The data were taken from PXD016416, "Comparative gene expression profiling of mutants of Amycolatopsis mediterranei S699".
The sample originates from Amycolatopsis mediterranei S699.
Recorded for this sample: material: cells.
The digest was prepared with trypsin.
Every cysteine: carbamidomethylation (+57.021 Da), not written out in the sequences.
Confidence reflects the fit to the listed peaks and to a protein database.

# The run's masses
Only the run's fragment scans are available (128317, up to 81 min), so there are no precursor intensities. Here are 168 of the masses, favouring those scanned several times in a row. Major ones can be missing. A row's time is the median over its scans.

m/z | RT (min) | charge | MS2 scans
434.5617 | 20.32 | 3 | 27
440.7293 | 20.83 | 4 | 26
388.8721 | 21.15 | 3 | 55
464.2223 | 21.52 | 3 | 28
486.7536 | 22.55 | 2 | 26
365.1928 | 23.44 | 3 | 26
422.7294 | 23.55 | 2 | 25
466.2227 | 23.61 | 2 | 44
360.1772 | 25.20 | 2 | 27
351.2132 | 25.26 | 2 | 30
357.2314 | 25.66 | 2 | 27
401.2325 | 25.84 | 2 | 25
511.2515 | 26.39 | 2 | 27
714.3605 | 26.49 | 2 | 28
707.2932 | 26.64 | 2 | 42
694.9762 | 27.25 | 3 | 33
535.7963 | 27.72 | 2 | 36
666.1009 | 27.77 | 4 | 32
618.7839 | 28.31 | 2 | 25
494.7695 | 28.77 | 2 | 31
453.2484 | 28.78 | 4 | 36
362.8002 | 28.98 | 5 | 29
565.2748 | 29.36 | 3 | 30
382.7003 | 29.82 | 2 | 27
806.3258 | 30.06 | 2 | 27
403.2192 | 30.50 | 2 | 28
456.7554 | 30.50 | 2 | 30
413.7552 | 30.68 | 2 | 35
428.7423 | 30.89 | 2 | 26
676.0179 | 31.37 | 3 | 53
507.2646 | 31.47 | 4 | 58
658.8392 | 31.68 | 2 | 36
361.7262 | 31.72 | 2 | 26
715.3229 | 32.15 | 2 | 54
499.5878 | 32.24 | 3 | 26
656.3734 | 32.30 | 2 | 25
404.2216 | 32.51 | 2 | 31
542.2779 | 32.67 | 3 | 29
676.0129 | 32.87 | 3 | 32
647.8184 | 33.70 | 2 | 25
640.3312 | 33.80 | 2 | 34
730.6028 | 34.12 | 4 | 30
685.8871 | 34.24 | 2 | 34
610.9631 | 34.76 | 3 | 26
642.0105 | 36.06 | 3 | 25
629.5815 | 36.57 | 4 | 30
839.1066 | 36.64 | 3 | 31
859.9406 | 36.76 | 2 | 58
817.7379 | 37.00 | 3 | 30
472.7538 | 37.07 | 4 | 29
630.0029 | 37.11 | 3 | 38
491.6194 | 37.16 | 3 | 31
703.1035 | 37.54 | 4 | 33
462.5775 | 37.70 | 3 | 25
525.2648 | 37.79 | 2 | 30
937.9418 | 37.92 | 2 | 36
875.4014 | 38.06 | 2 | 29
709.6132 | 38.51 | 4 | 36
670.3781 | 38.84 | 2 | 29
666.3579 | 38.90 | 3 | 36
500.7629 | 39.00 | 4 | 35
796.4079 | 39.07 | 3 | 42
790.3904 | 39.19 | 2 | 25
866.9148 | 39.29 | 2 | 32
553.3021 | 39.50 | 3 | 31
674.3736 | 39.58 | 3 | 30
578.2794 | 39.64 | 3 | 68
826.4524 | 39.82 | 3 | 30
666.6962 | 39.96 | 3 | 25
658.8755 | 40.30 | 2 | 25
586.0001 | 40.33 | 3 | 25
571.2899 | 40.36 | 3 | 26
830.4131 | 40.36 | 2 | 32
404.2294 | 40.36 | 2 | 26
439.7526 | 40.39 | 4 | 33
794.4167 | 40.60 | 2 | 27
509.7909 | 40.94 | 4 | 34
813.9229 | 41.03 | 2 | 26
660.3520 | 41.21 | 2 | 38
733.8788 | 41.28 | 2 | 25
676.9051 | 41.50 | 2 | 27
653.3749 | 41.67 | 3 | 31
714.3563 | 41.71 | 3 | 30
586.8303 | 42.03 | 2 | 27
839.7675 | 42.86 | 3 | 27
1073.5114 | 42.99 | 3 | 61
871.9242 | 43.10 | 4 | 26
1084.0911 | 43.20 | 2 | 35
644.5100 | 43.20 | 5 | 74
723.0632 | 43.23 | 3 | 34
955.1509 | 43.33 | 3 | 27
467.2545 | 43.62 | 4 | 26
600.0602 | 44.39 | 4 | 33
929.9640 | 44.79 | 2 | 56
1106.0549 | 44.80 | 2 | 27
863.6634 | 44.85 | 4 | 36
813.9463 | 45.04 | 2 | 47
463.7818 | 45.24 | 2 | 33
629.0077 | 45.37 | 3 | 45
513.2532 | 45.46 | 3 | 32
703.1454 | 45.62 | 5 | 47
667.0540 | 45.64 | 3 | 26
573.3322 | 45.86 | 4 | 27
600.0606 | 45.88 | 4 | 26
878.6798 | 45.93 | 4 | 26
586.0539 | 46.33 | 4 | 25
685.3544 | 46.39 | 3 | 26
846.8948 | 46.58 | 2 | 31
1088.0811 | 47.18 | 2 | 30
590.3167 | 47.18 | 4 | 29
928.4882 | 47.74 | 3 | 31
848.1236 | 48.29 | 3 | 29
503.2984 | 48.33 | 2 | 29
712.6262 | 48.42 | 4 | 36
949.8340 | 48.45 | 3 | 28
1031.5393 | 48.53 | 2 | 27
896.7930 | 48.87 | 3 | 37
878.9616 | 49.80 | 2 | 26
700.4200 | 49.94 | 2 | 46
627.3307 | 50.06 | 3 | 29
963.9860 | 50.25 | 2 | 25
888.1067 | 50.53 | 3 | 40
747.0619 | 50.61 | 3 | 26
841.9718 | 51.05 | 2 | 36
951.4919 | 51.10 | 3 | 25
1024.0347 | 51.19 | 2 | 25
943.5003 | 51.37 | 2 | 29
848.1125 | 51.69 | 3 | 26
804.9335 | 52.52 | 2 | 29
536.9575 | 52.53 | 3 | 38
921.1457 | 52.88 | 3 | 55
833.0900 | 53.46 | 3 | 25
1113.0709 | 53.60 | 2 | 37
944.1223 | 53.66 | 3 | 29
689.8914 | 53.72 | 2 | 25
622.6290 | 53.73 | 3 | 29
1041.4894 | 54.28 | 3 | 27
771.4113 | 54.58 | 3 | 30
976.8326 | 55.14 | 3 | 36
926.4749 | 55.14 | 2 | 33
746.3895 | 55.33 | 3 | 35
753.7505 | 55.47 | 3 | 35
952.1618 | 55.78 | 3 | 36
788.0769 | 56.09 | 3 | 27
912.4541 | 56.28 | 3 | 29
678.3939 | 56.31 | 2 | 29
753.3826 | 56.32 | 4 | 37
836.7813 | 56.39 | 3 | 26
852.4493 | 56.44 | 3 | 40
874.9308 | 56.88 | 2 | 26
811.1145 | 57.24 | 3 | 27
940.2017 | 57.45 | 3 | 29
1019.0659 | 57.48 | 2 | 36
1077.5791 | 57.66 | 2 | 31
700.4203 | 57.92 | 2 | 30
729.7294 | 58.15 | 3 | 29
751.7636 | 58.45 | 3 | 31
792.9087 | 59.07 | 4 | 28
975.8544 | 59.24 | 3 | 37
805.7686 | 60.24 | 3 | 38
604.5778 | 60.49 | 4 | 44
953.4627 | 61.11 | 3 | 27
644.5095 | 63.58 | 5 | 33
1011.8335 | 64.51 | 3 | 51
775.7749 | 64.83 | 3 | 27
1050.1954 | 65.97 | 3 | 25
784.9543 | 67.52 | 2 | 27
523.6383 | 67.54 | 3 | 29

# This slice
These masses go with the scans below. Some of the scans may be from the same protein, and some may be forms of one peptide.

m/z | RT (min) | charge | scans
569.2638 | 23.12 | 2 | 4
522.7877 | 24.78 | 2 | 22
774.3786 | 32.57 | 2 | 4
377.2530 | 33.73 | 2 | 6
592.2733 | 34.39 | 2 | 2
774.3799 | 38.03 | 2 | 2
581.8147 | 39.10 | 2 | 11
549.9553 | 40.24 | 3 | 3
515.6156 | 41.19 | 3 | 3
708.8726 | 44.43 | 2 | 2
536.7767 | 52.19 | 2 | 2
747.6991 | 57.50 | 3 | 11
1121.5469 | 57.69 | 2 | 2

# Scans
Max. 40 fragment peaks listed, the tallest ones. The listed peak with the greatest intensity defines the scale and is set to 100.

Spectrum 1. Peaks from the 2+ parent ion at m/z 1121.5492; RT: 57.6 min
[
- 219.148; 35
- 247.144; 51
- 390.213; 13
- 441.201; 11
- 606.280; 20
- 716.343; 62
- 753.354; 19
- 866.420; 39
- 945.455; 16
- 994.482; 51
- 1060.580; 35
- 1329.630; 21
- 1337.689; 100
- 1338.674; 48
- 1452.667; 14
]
Matched peaks: 390.213: y4, 606.280: y6 +SE, 753.354: y7 +F, 866.420: y8 +L, 994.482: y9 +Q, 1337.689: y12 +PFV, 247.144: b2 +VF, 219.148: a2
Top candidate: VFLDADQDPFVQLFSESAGR via the M+1 peak, probability 0.90

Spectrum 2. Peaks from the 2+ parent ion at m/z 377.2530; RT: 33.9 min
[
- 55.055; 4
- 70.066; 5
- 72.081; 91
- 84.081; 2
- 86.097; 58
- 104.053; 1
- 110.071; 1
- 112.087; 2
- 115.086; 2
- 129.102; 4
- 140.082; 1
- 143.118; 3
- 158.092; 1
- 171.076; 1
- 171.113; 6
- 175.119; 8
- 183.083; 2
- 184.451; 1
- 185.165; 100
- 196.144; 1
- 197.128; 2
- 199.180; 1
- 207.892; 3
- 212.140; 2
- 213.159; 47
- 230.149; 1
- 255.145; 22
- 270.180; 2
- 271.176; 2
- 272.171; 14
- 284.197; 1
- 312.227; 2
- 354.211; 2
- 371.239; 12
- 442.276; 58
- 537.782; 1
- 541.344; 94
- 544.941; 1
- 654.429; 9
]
Matched peaks: 175.119: y1 +R, 272.171: y2 +P, 371.239: y3 +V, 442.276: y4 +A, 541.344: y5 +V, 271.176: y5²⁺, 654.429: y6 +L, 213.159: b2 +VL, 312.227: b3 +V, 158.092: y1-NH3, 255.145: y2-NH3, 354.211: y3-NH3, 185.165: a2, 143.118: int(VA-CO), 171.113: int(VA), 197.128: int(VP), 270.180: int(VAV), 284.197: int(LVA), 70.066: Imm-P, 72.081: Imm-V, 86.097: Imm-L/I, 112.087: Imm-R-NH3
Top candidate: VLVAVPR, probability 0.99

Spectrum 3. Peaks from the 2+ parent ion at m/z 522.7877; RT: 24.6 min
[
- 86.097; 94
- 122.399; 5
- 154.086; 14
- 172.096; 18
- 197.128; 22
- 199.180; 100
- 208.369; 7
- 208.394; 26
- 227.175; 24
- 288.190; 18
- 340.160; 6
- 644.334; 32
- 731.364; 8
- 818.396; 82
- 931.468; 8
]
Matched peaks: 644.334: y6, 731.364: y7 +S, 818.396: y8 +S, 227.175: b2 +LI, 199.180: a2, 340.160: int(PNQ), 86.097: Imm-L/I
Top candidate: LISSPNQASK, probability 0.90

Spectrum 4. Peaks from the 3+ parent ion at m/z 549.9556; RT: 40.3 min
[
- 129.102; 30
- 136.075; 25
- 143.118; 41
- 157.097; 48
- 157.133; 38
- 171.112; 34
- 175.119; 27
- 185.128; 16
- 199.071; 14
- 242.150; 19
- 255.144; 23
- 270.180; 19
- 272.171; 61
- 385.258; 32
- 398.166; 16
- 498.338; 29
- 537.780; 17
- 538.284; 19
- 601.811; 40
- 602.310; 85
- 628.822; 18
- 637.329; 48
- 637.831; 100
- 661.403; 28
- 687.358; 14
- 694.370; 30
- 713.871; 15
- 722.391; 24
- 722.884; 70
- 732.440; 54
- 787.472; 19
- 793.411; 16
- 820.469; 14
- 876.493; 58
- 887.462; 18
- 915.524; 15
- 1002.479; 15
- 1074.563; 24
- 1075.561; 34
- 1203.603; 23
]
Matched peaks: nothing assigned
Top candidate: not identified

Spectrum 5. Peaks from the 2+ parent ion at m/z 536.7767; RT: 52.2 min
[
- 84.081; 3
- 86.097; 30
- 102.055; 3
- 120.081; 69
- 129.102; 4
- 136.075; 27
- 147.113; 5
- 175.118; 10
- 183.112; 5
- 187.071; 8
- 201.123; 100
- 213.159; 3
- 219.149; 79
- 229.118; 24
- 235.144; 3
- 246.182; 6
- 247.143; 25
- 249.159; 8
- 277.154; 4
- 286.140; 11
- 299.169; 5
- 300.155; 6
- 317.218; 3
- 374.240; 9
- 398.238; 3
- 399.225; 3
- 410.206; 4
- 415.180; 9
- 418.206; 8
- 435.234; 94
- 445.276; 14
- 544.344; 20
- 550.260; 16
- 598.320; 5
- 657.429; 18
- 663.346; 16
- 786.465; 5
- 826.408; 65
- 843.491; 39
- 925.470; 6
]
Matched peaks: 175.118: y1 +R, 435.234: y3 +PY, 550.260: y4 +D, 663.346: y5 +L, 826.408: y6 +Y, 925.470: y7 +V, 247.143: b2 +FV, 410.206: b3 +Y, 418.206: y3-NH3, 219.149: a2, 249.159: int(YL-CO), 277.154: int(YL), 86.097: Imm-L/I, 120.081: Imm-F, 136.075: Imm-Y
Top candidate: FVYLDPYR, probability 0.99
Probable second peptide in the scan: DLGEIVAGAVK (2+, m/z 536.31): 147.113: y1, 229.118: b2, 246.182: y2, 286.140: b3, 317.218: y3, 374.240: y4, 415.180: b4, 445.276: y5, 544.344: y6, 657.429: y7, 786.465: y8, 843.491: y9

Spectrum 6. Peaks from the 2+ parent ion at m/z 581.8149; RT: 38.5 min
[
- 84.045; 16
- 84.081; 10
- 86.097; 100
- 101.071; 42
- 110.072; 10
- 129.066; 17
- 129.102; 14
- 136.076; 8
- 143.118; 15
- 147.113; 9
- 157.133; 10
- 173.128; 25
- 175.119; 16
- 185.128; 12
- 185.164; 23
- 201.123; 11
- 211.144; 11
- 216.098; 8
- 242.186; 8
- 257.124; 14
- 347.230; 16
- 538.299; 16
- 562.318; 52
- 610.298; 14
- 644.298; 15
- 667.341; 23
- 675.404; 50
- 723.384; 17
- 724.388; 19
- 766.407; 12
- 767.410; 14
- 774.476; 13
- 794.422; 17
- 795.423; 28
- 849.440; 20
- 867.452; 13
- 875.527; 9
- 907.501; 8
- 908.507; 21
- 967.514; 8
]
Matched peaks: 175.119: y1 +R, 129.066: b2 +GA, 257.124: b3 +Q, 101.071: a2, 84.045: Imm-E-H2O, 86.097: Imm-L/I, 136.076: Imm-Y
Top candidate: GAQLALAEAYR, probability 0.90

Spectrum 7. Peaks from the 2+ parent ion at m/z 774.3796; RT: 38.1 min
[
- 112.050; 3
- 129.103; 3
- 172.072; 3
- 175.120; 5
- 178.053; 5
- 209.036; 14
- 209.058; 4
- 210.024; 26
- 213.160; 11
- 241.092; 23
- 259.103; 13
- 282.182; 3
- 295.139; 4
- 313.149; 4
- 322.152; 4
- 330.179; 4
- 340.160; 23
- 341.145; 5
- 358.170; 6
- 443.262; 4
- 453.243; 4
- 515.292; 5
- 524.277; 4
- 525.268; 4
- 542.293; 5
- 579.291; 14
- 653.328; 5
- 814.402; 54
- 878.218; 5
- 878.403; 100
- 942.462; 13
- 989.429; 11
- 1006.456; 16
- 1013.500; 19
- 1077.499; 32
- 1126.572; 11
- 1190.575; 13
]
Matched peaks: 175.120: y1 +R, 579.291: y5, 878.403: y8 +PSD, 1006.456: y9 +Q, 1077.499: y10 +A, 1190.575: y11 +L, 172.072: b2 +GN, 259.103: b3 +S, 358.170: b4 +V, 542.293: b6 +LA, 515.292: y5-CH4SO, 814.402: y8-CH4SO, 942.462: y9-CH4SO, 989.429: y9-NH3, 1013.500: y10-CH4SO, 241.092: b3-H2O, 340.160: b4-H2O, 341.145: b4-NH3, 453.243: b5-H2O, 524.277: b6-H2O, 525.268: b6-NH3, 653.328: b7-NH3, 330.179: a4, 213.160: int(VL), 295.139: int(QPS-H2O), 313.149: int(QPS)
Top candidate: GNSVLAQPSDSGM(+15.99)IR, probability 0.99

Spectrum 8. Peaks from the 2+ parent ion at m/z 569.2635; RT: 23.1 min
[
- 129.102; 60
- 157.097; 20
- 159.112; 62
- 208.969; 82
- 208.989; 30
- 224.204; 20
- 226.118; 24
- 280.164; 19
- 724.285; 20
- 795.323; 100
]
Matched peaks: 724.285: y6, 795.323: y7 +A, 157.097: b2 +GV, 226.118: b3-H2O, 129.102: a2
Top candidate: GVSVATDCNSK, probability 0.90

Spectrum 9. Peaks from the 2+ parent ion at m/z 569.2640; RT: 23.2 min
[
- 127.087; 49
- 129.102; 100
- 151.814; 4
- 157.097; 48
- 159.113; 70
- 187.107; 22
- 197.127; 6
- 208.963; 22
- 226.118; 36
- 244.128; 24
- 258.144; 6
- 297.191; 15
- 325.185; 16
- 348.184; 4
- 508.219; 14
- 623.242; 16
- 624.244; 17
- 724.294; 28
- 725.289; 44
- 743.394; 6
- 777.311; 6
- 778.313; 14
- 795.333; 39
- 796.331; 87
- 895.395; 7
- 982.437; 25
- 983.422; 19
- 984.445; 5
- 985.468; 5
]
Same precursor as scan 8 and at about the same time. Shared peaks include scan 8's b2, y6 and y7.
Matched peaks: 348.184: y3 +NSK, 508.219: y4 +C, 623.242: y5 +D, 724.294: y6 +T, 795.333: y7 +A, 157.097: b2 +GV, 244.128: b3 +S, 777.311: y7-H2O, 778.313: y7-NH3, 226.118: b3-H2O, 325.185: b4-H2O, 129.102: a2, 159.113: int(VS-CO), 187.107: int(VS), 258.144: int(SVA)
Top candidate: GVSVATDCNSK, probability 0.99

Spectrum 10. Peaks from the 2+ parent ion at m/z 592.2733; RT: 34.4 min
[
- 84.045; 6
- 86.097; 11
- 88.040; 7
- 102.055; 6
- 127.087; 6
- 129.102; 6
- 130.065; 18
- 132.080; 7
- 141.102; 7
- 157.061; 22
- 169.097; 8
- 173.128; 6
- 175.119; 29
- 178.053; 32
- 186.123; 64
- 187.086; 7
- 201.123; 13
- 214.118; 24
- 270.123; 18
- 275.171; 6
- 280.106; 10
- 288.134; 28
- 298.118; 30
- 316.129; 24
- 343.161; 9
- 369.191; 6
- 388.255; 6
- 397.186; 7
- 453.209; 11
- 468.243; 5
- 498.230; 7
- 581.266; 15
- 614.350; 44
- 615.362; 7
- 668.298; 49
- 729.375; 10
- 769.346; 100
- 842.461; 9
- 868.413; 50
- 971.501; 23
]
Matched peaks: 175.119: y1 +R, 453.209: y3 +YD, 581.266: y4 +Q, 668.298: y5 +S, 769.346: y6 +T, 868.413: y7 +V, 316.129: b2 +EW, 298.118: b2-H2O, 397.186: b3-H2O, 498.230: b4-H2O, 102.055: a1, 288.134: a2, 173.128: int(VT-CO), 201.123: int(VT), 84.045: Imm-E-H2O, 88.040: Imm-D
Top candidate: EWVTSQYDR, probability 0.99

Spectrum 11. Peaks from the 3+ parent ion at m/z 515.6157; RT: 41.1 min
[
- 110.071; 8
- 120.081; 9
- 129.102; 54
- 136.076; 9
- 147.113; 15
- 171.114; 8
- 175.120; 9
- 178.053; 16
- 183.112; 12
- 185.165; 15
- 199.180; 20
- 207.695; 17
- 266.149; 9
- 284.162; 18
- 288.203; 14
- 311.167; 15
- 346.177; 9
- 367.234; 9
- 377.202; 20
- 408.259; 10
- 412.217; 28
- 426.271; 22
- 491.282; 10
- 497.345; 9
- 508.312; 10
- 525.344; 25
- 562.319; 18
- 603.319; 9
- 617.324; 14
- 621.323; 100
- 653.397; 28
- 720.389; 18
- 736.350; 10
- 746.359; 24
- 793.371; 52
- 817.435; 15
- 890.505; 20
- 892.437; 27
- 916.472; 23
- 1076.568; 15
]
Matched peaks: 147.113: y1 +K, 377.202: y3 +TE, 621.323: y5 +PF, 311.167: y5²⁺, 736.350: y6 +D, 793.371: y7 +G, 892.437: y8 +V, 426.271: b4, 525.344: b5 +V, 653.397: b6 +Q, 129.102: y1-H2O, 603.319: y5-H2O, 408.259: b4-H2O, 508.312: b5-NH3, 497.345: a5, 266.149: int(PSV-H2O), 284.162: int(PSV), 346.177: int(PFT), 412.217: int(PSVQ), 120.081: Imm-F
Top candidate: KLPSVQVGDPFTEK, probability 0.99
Probable second peptide in the scan: ILDKWGLSAAGSVTK (3+, m/z 515.96): 491.282: y5, 562.319: y6, 720.389: y8, 1076.568: y11

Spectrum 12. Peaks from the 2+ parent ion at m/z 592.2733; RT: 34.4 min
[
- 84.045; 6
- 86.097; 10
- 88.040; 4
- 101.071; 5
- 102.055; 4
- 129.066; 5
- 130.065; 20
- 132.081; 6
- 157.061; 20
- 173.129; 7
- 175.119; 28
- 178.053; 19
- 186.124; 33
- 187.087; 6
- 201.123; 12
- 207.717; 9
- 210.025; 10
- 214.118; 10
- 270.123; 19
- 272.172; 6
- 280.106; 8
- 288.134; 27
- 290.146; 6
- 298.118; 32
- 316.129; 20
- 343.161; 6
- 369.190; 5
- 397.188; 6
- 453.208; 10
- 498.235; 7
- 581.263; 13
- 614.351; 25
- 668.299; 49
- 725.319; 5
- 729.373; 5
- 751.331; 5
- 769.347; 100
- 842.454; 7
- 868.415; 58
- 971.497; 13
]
Same precursor as scan 10 and at about the same time. The peaks in common include scan 10's b2, y1, y3, y4, y5, y6 and y7.
Matched peaks: 175.119: y1 +R, 290.146: y2 +D, 453.208: y3 +Y, 581.263: y4 +Q, 668.299: y5 +S, 769.347: y6 +T, 868.415: y7 +V, 316.129: b2 +EW, 751.331: y6-H2O, 298.118: b2-H2O, 397.188: b3-H2O, 498.235: b4-H2O, 102.055: a1, 288.134: a2, 173.129: int(VT-CO), 201.123: int(VT), 84.045: Imm-E-H2O, 88.040: Imm-D, 101.071: Imm-Q
Top candidate: EWVTSQYDR, probability 0.99

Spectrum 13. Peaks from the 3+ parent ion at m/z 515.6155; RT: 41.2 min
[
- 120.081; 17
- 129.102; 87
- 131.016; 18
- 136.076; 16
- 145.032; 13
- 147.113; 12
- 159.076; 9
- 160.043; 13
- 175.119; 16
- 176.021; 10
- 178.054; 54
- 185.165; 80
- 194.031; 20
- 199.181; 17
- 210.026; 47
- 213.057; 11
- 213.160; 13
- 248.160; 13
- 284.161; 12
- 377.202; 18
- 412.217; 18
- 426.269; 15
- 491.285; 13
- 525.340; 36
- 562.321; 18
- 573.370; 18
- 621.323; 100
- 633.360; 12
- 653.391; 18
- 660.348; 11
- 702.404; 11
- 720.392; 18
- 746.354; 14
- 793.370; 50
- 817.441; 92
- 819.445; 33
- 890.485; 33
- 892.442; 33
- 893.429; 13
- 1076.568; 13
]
Same precursor as scan 11 and at about the same time. The peaks in common include that scan's b4, b5, b6, y1, y3, y5, y7 and y8.
Matched peaks: 147.113: y1 +K, 377.202: y3 +TE, 621.323: y5 +PF, 793.370: y7 +GD, 892.442: y8 +V, 426.269: b4, 525.340: b5 +V, 653.391: b6 +Q, 129.102: y1-H2O, 284.161: int(PSV), 412.217: int(PSVQ), 120.081: Imm-F
Top candidate: KLPSVQVGDPFTEK, probability 0.99

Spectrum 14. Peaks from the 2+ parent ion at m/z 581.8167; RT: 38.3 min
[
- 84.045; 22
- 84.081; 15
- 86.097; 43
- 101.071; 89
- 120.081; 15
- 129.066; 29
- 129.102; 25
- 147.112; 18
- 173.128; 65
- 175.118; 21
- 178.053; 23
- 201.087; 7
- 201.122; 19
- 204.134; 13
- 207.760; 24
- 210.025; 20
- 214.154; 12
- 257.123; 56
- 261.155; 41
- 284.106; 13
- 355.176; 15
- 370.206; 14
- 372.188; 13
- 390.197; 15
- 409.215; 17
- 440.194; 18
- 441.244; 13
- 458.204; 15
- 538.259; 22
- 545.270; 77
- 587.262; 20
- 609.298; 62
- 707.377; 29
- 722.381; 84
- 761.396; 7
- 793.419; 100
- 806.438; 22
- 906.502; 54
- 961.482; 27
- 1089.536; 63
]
Same precursor as scan 6 and at about the same time. The peaks in common include that scan's b2, b3 and y1.
Matched peaks: 175.118: y1 +R, 409.215: y3 +AY, 538.259: y4 +E, 609.298: y5 +A, 722.381: y6 +L, 793.419: y7 +A, 906.502: y8 +L, 129.066: b2 +GA, 257.123: b3 +Q, 370.206: b4 +L, 441.244: b5 +A, 101.071: a2, 201.087: int(AE), 84.045: Imm-E-H2O, 86.097: Imm-L/I
Top candidate: GAQLALAEAYR, probability 0.99

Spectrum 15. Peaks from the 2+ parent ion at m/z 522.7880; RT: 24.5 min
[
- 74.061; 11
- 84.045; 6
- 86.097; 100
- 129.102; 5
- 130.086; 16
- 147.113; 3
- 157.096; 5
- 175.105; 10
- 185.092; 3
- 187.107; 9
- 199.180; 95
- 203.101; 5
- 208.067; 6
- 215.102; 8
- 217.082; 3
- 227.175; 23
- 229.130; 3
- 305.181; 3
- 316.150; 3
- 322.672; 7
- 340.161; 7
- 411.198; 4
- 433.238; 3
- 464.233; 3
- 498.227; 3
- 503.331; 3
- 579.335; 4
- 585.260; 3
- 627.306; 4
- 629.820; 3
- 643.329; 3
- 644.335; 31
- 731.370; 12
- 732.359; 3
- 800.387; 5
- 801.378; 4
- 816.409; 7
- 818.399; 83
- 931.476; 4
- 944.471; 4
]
The same precursor as scan 3 and at about the same time. Recurring here: scan 3's b2, y6, y7 and y8.
Matched peaks: 147.113: y1 +K, 305.181: y3 +AS, 433.238: y4 +Q, 644.335: y6 +PN, 322.672: y6²⁺, 731.370: y7 +S, 818.399: y8 +S, 931.476: y9 +I, 227.175: b2 +LI, 129.102: y1-H2O, 130.086: y1-NH3, 627.306: y6-NH3, 800.387: y8-H2O, 801.378: y8-NH3, 199.180: a2, 157.096: int(SP-CO), 185.092: int(SP), 340.161: int(PNQ), 411.198: int(PNQA), 498.227: int(PNQAS), 84.045: Imm-Q-NH3, 86.097: Imm-L/I
Top candidate: LISSPNQASK, probability 0.99

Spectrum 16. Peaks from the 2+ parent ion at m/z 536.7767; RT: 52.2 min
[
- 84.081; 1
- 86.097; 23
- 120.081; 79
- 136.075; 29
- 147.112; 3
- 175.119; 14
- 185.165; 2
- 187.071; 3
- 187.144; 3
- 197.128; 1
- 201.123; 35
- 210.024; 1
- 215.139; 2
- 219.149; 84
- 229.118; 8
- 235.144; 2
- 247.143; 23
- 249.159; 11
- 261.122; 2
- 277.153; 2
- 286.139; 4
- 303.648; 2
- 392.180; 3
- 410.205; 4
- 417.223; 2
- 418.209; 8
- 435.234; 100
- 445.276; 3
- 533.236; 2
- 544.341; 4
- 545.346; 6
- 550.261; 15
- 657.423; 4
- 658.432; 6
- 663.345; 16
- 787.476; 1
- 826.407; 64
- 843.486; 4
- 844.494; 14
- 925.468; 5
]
Same precursor as scan 5 and at about the same time. Shared peaks include that scan's b2, b3, y1, y3, y4, y5, y6 and y7.
Matched peaks: 175.119: y1 +R, 435.234: y3 +PY, 550.261: y4 +D, 663.345: y5 +L, 826.407: y6 +Y, 925.468: y7 +V, 247.143: b2 +FV, 410.205: b3 +Y, 417.223: y3-H2O, 418.209: y3-NH3, 533.236: y4-NH3, 219.149: a2, 249.159: int(YL-CO), 261.122: int(PY), 277.153: int(YL), 392.180: int(YLD), 86.097: Imm-L/I, 120.081: Imm-F, 136.075: Imm-Y
Top candidate: FVYLDPYR, probability 0.99
Probable second peptide in the scan: DLGEIVAGAVK (2+, m/z 536.31): 147.112: y1, 229.118: b2, 286.139: b3, 445.276: y5, 544.341: y6, 657.423: y7, 843.486: y9

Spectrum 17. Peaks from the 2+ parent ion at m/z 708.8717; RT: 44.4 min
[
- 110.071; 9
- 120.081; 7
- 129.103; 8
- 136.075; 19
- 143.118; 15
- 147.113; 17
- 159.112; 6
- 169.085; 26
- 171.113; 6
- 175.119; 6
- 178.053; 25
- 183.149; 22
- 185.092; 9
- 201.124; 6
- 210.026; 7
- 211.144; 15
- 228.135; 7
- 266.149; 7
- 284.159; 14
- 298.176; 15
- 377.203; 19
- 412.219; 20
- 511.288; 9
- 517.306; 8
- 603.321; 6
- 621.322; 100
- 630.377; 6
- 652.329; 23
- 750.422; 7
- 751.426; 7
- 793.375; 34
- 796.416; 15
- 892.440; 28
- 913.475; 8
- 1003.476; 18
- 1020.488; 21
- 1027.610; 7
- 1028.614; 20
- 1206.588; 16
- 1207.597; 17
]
Relative to scan 13, the neutral mass is about 128.10 Da lighter. The peaks in common include scan 13's y1, y3, y5, y7 and y8. Shifted by that mass: scan 13's b4 to 298.176 (b3 here).
Matched peaks: 147.113: y1 +K, 377.203: y3 +TE, 621.322: y5 +PF, 793.375: y7 +GD, 892.440: y8 +V, 1020.488: y9 +Q, 1206.588: y11 +SV, 652.329: y12²⁺ +P, 211.144: b2 +LP, 298.176: b3 +S, 796.416: b8, 129.103: y1-H2O, 1003.476: y9-NH3, 183.149: a2, 185.092: int(PS), 228.135: int(VQ), 266.149: int(PSV-H2O), 284.159: int(PSV), 412.219: int(PSVQ), 511.288: int(PSVQV), 120.081: Imm-F, 1207.597: y11 iso1
Top candidate: LPSVQVGDPFTEK, probability 0.99

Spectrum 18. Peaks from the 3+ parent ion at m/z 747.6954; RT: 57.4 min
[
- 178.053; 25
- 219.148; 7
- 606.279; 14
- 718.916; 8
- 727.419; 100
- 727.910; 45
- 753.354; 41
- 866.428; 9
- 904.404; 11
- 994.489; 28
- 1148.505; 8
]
Matched peaks: 606.279: y6, 753.354: y7 +F, 866.428: y8 +L, 994.489: y9 +Q, 904.404: b8, 1148.505: b10 +PF, 219.148: a2
Top candidate: VFLDADQDPFVQLFSESAGR, probability 0.90

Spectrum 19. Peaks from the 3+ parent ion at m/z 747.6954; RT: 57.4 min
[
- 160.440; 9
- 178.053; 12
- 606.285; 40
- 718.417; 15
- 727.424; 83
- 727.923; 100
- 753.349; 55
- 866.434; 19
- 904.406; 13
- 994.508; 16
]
The same precursor as scan 18 and at about the same time. The peaks in common include scan 18's b8, y6, y7, y8 and y9.
Matched peaks: 606.285: y6, 753.349: y7 +F, 866.434: y8 +L, 994.508: y9 +Q, 904.406: b8
Top candidate: VFLDADQDPFVQLFSESAGR, probability 0.90

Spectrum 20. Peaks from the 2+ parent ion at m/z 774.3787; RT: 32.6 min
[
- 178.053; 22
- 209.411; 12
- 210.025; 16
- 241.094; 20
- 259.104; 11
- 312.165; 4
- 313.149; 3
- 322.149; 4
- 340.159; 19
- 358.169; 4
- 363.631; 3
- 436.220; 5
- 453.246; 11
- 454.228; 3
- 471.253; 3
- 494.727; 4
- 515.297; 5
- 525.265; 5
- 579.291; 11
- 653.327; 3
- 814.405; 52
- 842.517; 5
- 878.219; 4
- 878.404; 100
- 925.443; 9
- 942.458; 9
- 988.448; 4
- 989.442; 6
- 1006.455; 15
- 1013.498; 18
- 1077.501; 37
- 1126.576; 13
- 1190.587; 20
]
Same precursor as scan 7, but 5 min earlier. Shared peaks include that scan's b3, b4, y5, y8, y9, y10 and y11.
Matched peaks: 579.291: y5, 878.404: y8 +PSD, 1006.455: y9 +Q, 1077.501: y10 +A, 1190.587: y11 +L, 259.104: b3 +GNS, 358.169: b4 +V, 471.253: b5 +L, 515.297: y5-CH4SO, 814.405: y8-CH4SO, 942.458: y9-CH4SO, 988.448: y9-H2O, 989.442: y9-NH3, 494.727: y9-H2O²⁺, 1013.498: y10-CH4SO, 241.094: b3-H2O, 340.159: b4-H2O, 453.246: b5-H2O, 454.228: b5-NH3, 525.265: b6-NH3, 653.327: b7-NH3, 313.149: int(QPS)
Top candidate: GNSVLAQPSDSGM(+15.99)IR, probability 0.90

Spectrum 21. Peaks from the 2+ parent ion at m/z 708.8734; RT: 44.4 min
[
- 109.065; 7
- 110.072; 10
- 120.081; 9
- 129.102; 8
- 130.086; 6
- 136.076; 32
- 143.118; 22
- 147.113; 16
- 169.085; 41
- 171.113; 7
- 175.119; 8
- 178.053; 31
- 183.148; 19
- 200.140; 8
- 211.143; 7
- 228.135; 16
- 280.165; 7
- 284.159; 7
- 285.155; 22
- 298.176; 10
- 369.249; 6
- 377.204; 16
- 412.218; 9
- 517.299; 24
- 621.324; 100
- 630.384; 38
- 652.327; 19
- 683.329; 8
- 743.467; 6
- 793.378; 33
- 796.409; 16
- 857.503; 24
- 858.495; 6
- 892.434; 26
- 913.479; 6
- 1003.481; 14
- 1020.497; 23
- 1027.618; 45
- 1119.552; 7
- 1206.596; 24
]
Same precursor as scan 17 and at about the same time. Shared peaks include scan 17's y1, y3, y5, y7, y8, y9, y11 and y12²⁺.
Matched peaks: 147.113: y1 +K, 377.204: y3 +TE, 621.324: y5 +PF, 793.378: y7 +GD, 892.434: y8 +V, 1020.497: y9 +Q, 1119.552: y10 +V, 1206.596: y11 +S, 652.327: y12²⁺ +P, 211.143: b2 +LP, 298.176: b3 +S, 796.409: b8, 129.102: y1-H2O, 130.086: y1-NH3, 1003.481: y9-NH3, 280.165: b3-H2O, 183.148: a2, 200.140: int(VQ-CO), 228.135: int(VQ), 284.159: int(PSV), 285.155: int(QVG), 412.218: int(PSVQ), 120.081: Imm-F
Top candidate: LPSVQVGDPFTEK, probability 0.99

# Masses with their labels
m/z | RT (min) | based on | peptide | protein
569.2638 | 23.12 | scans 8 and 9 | GVSVATDCNSK | purL
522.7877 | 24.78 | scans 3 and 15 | LISSPNQASK | purL
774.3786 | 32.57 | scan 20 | GNSVLAQPSDSGM(+15.99)IR | purL
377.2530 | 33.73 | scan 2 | VLVAVPR | purL
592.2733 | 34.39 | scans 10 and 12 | EWVTSQYDR | purL
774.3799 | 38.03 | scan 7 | GNSVLAQPSDSGM(+15.99)IR | purL
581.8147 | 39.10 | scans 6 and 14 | GAQLALAEAYR | purL
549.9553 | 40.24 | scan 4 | unknown | -
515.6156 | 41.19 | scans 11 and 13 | KLPSVQVGDPFTEK | purL
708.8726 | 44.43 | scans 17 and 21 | LPSVQVGDPFTEK | purL
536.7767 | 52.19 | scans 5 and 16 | FVYLDPYR | purL
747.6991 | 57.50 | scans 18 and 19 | VFLDADQDPFVQLFSESAGR | purL
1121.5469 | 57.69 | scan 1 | VFLDADQDPFVQLFSESAGR via the M+1 peak | purL

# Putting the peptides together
- Scans 1, 2, 3, 5, 6, 7, 8, 9, 10, 11, 12, 13, 14, 15, 16, 17, 18, 19, 20 and 21: 10 peptides of Phosphoribosylformylglycinamidine synthase subunit PurL (purL, A0A9R0UED3). These scans cover residues 261-274, 439-457, 461-475, 483-512 and 686-712 of its 768 residues.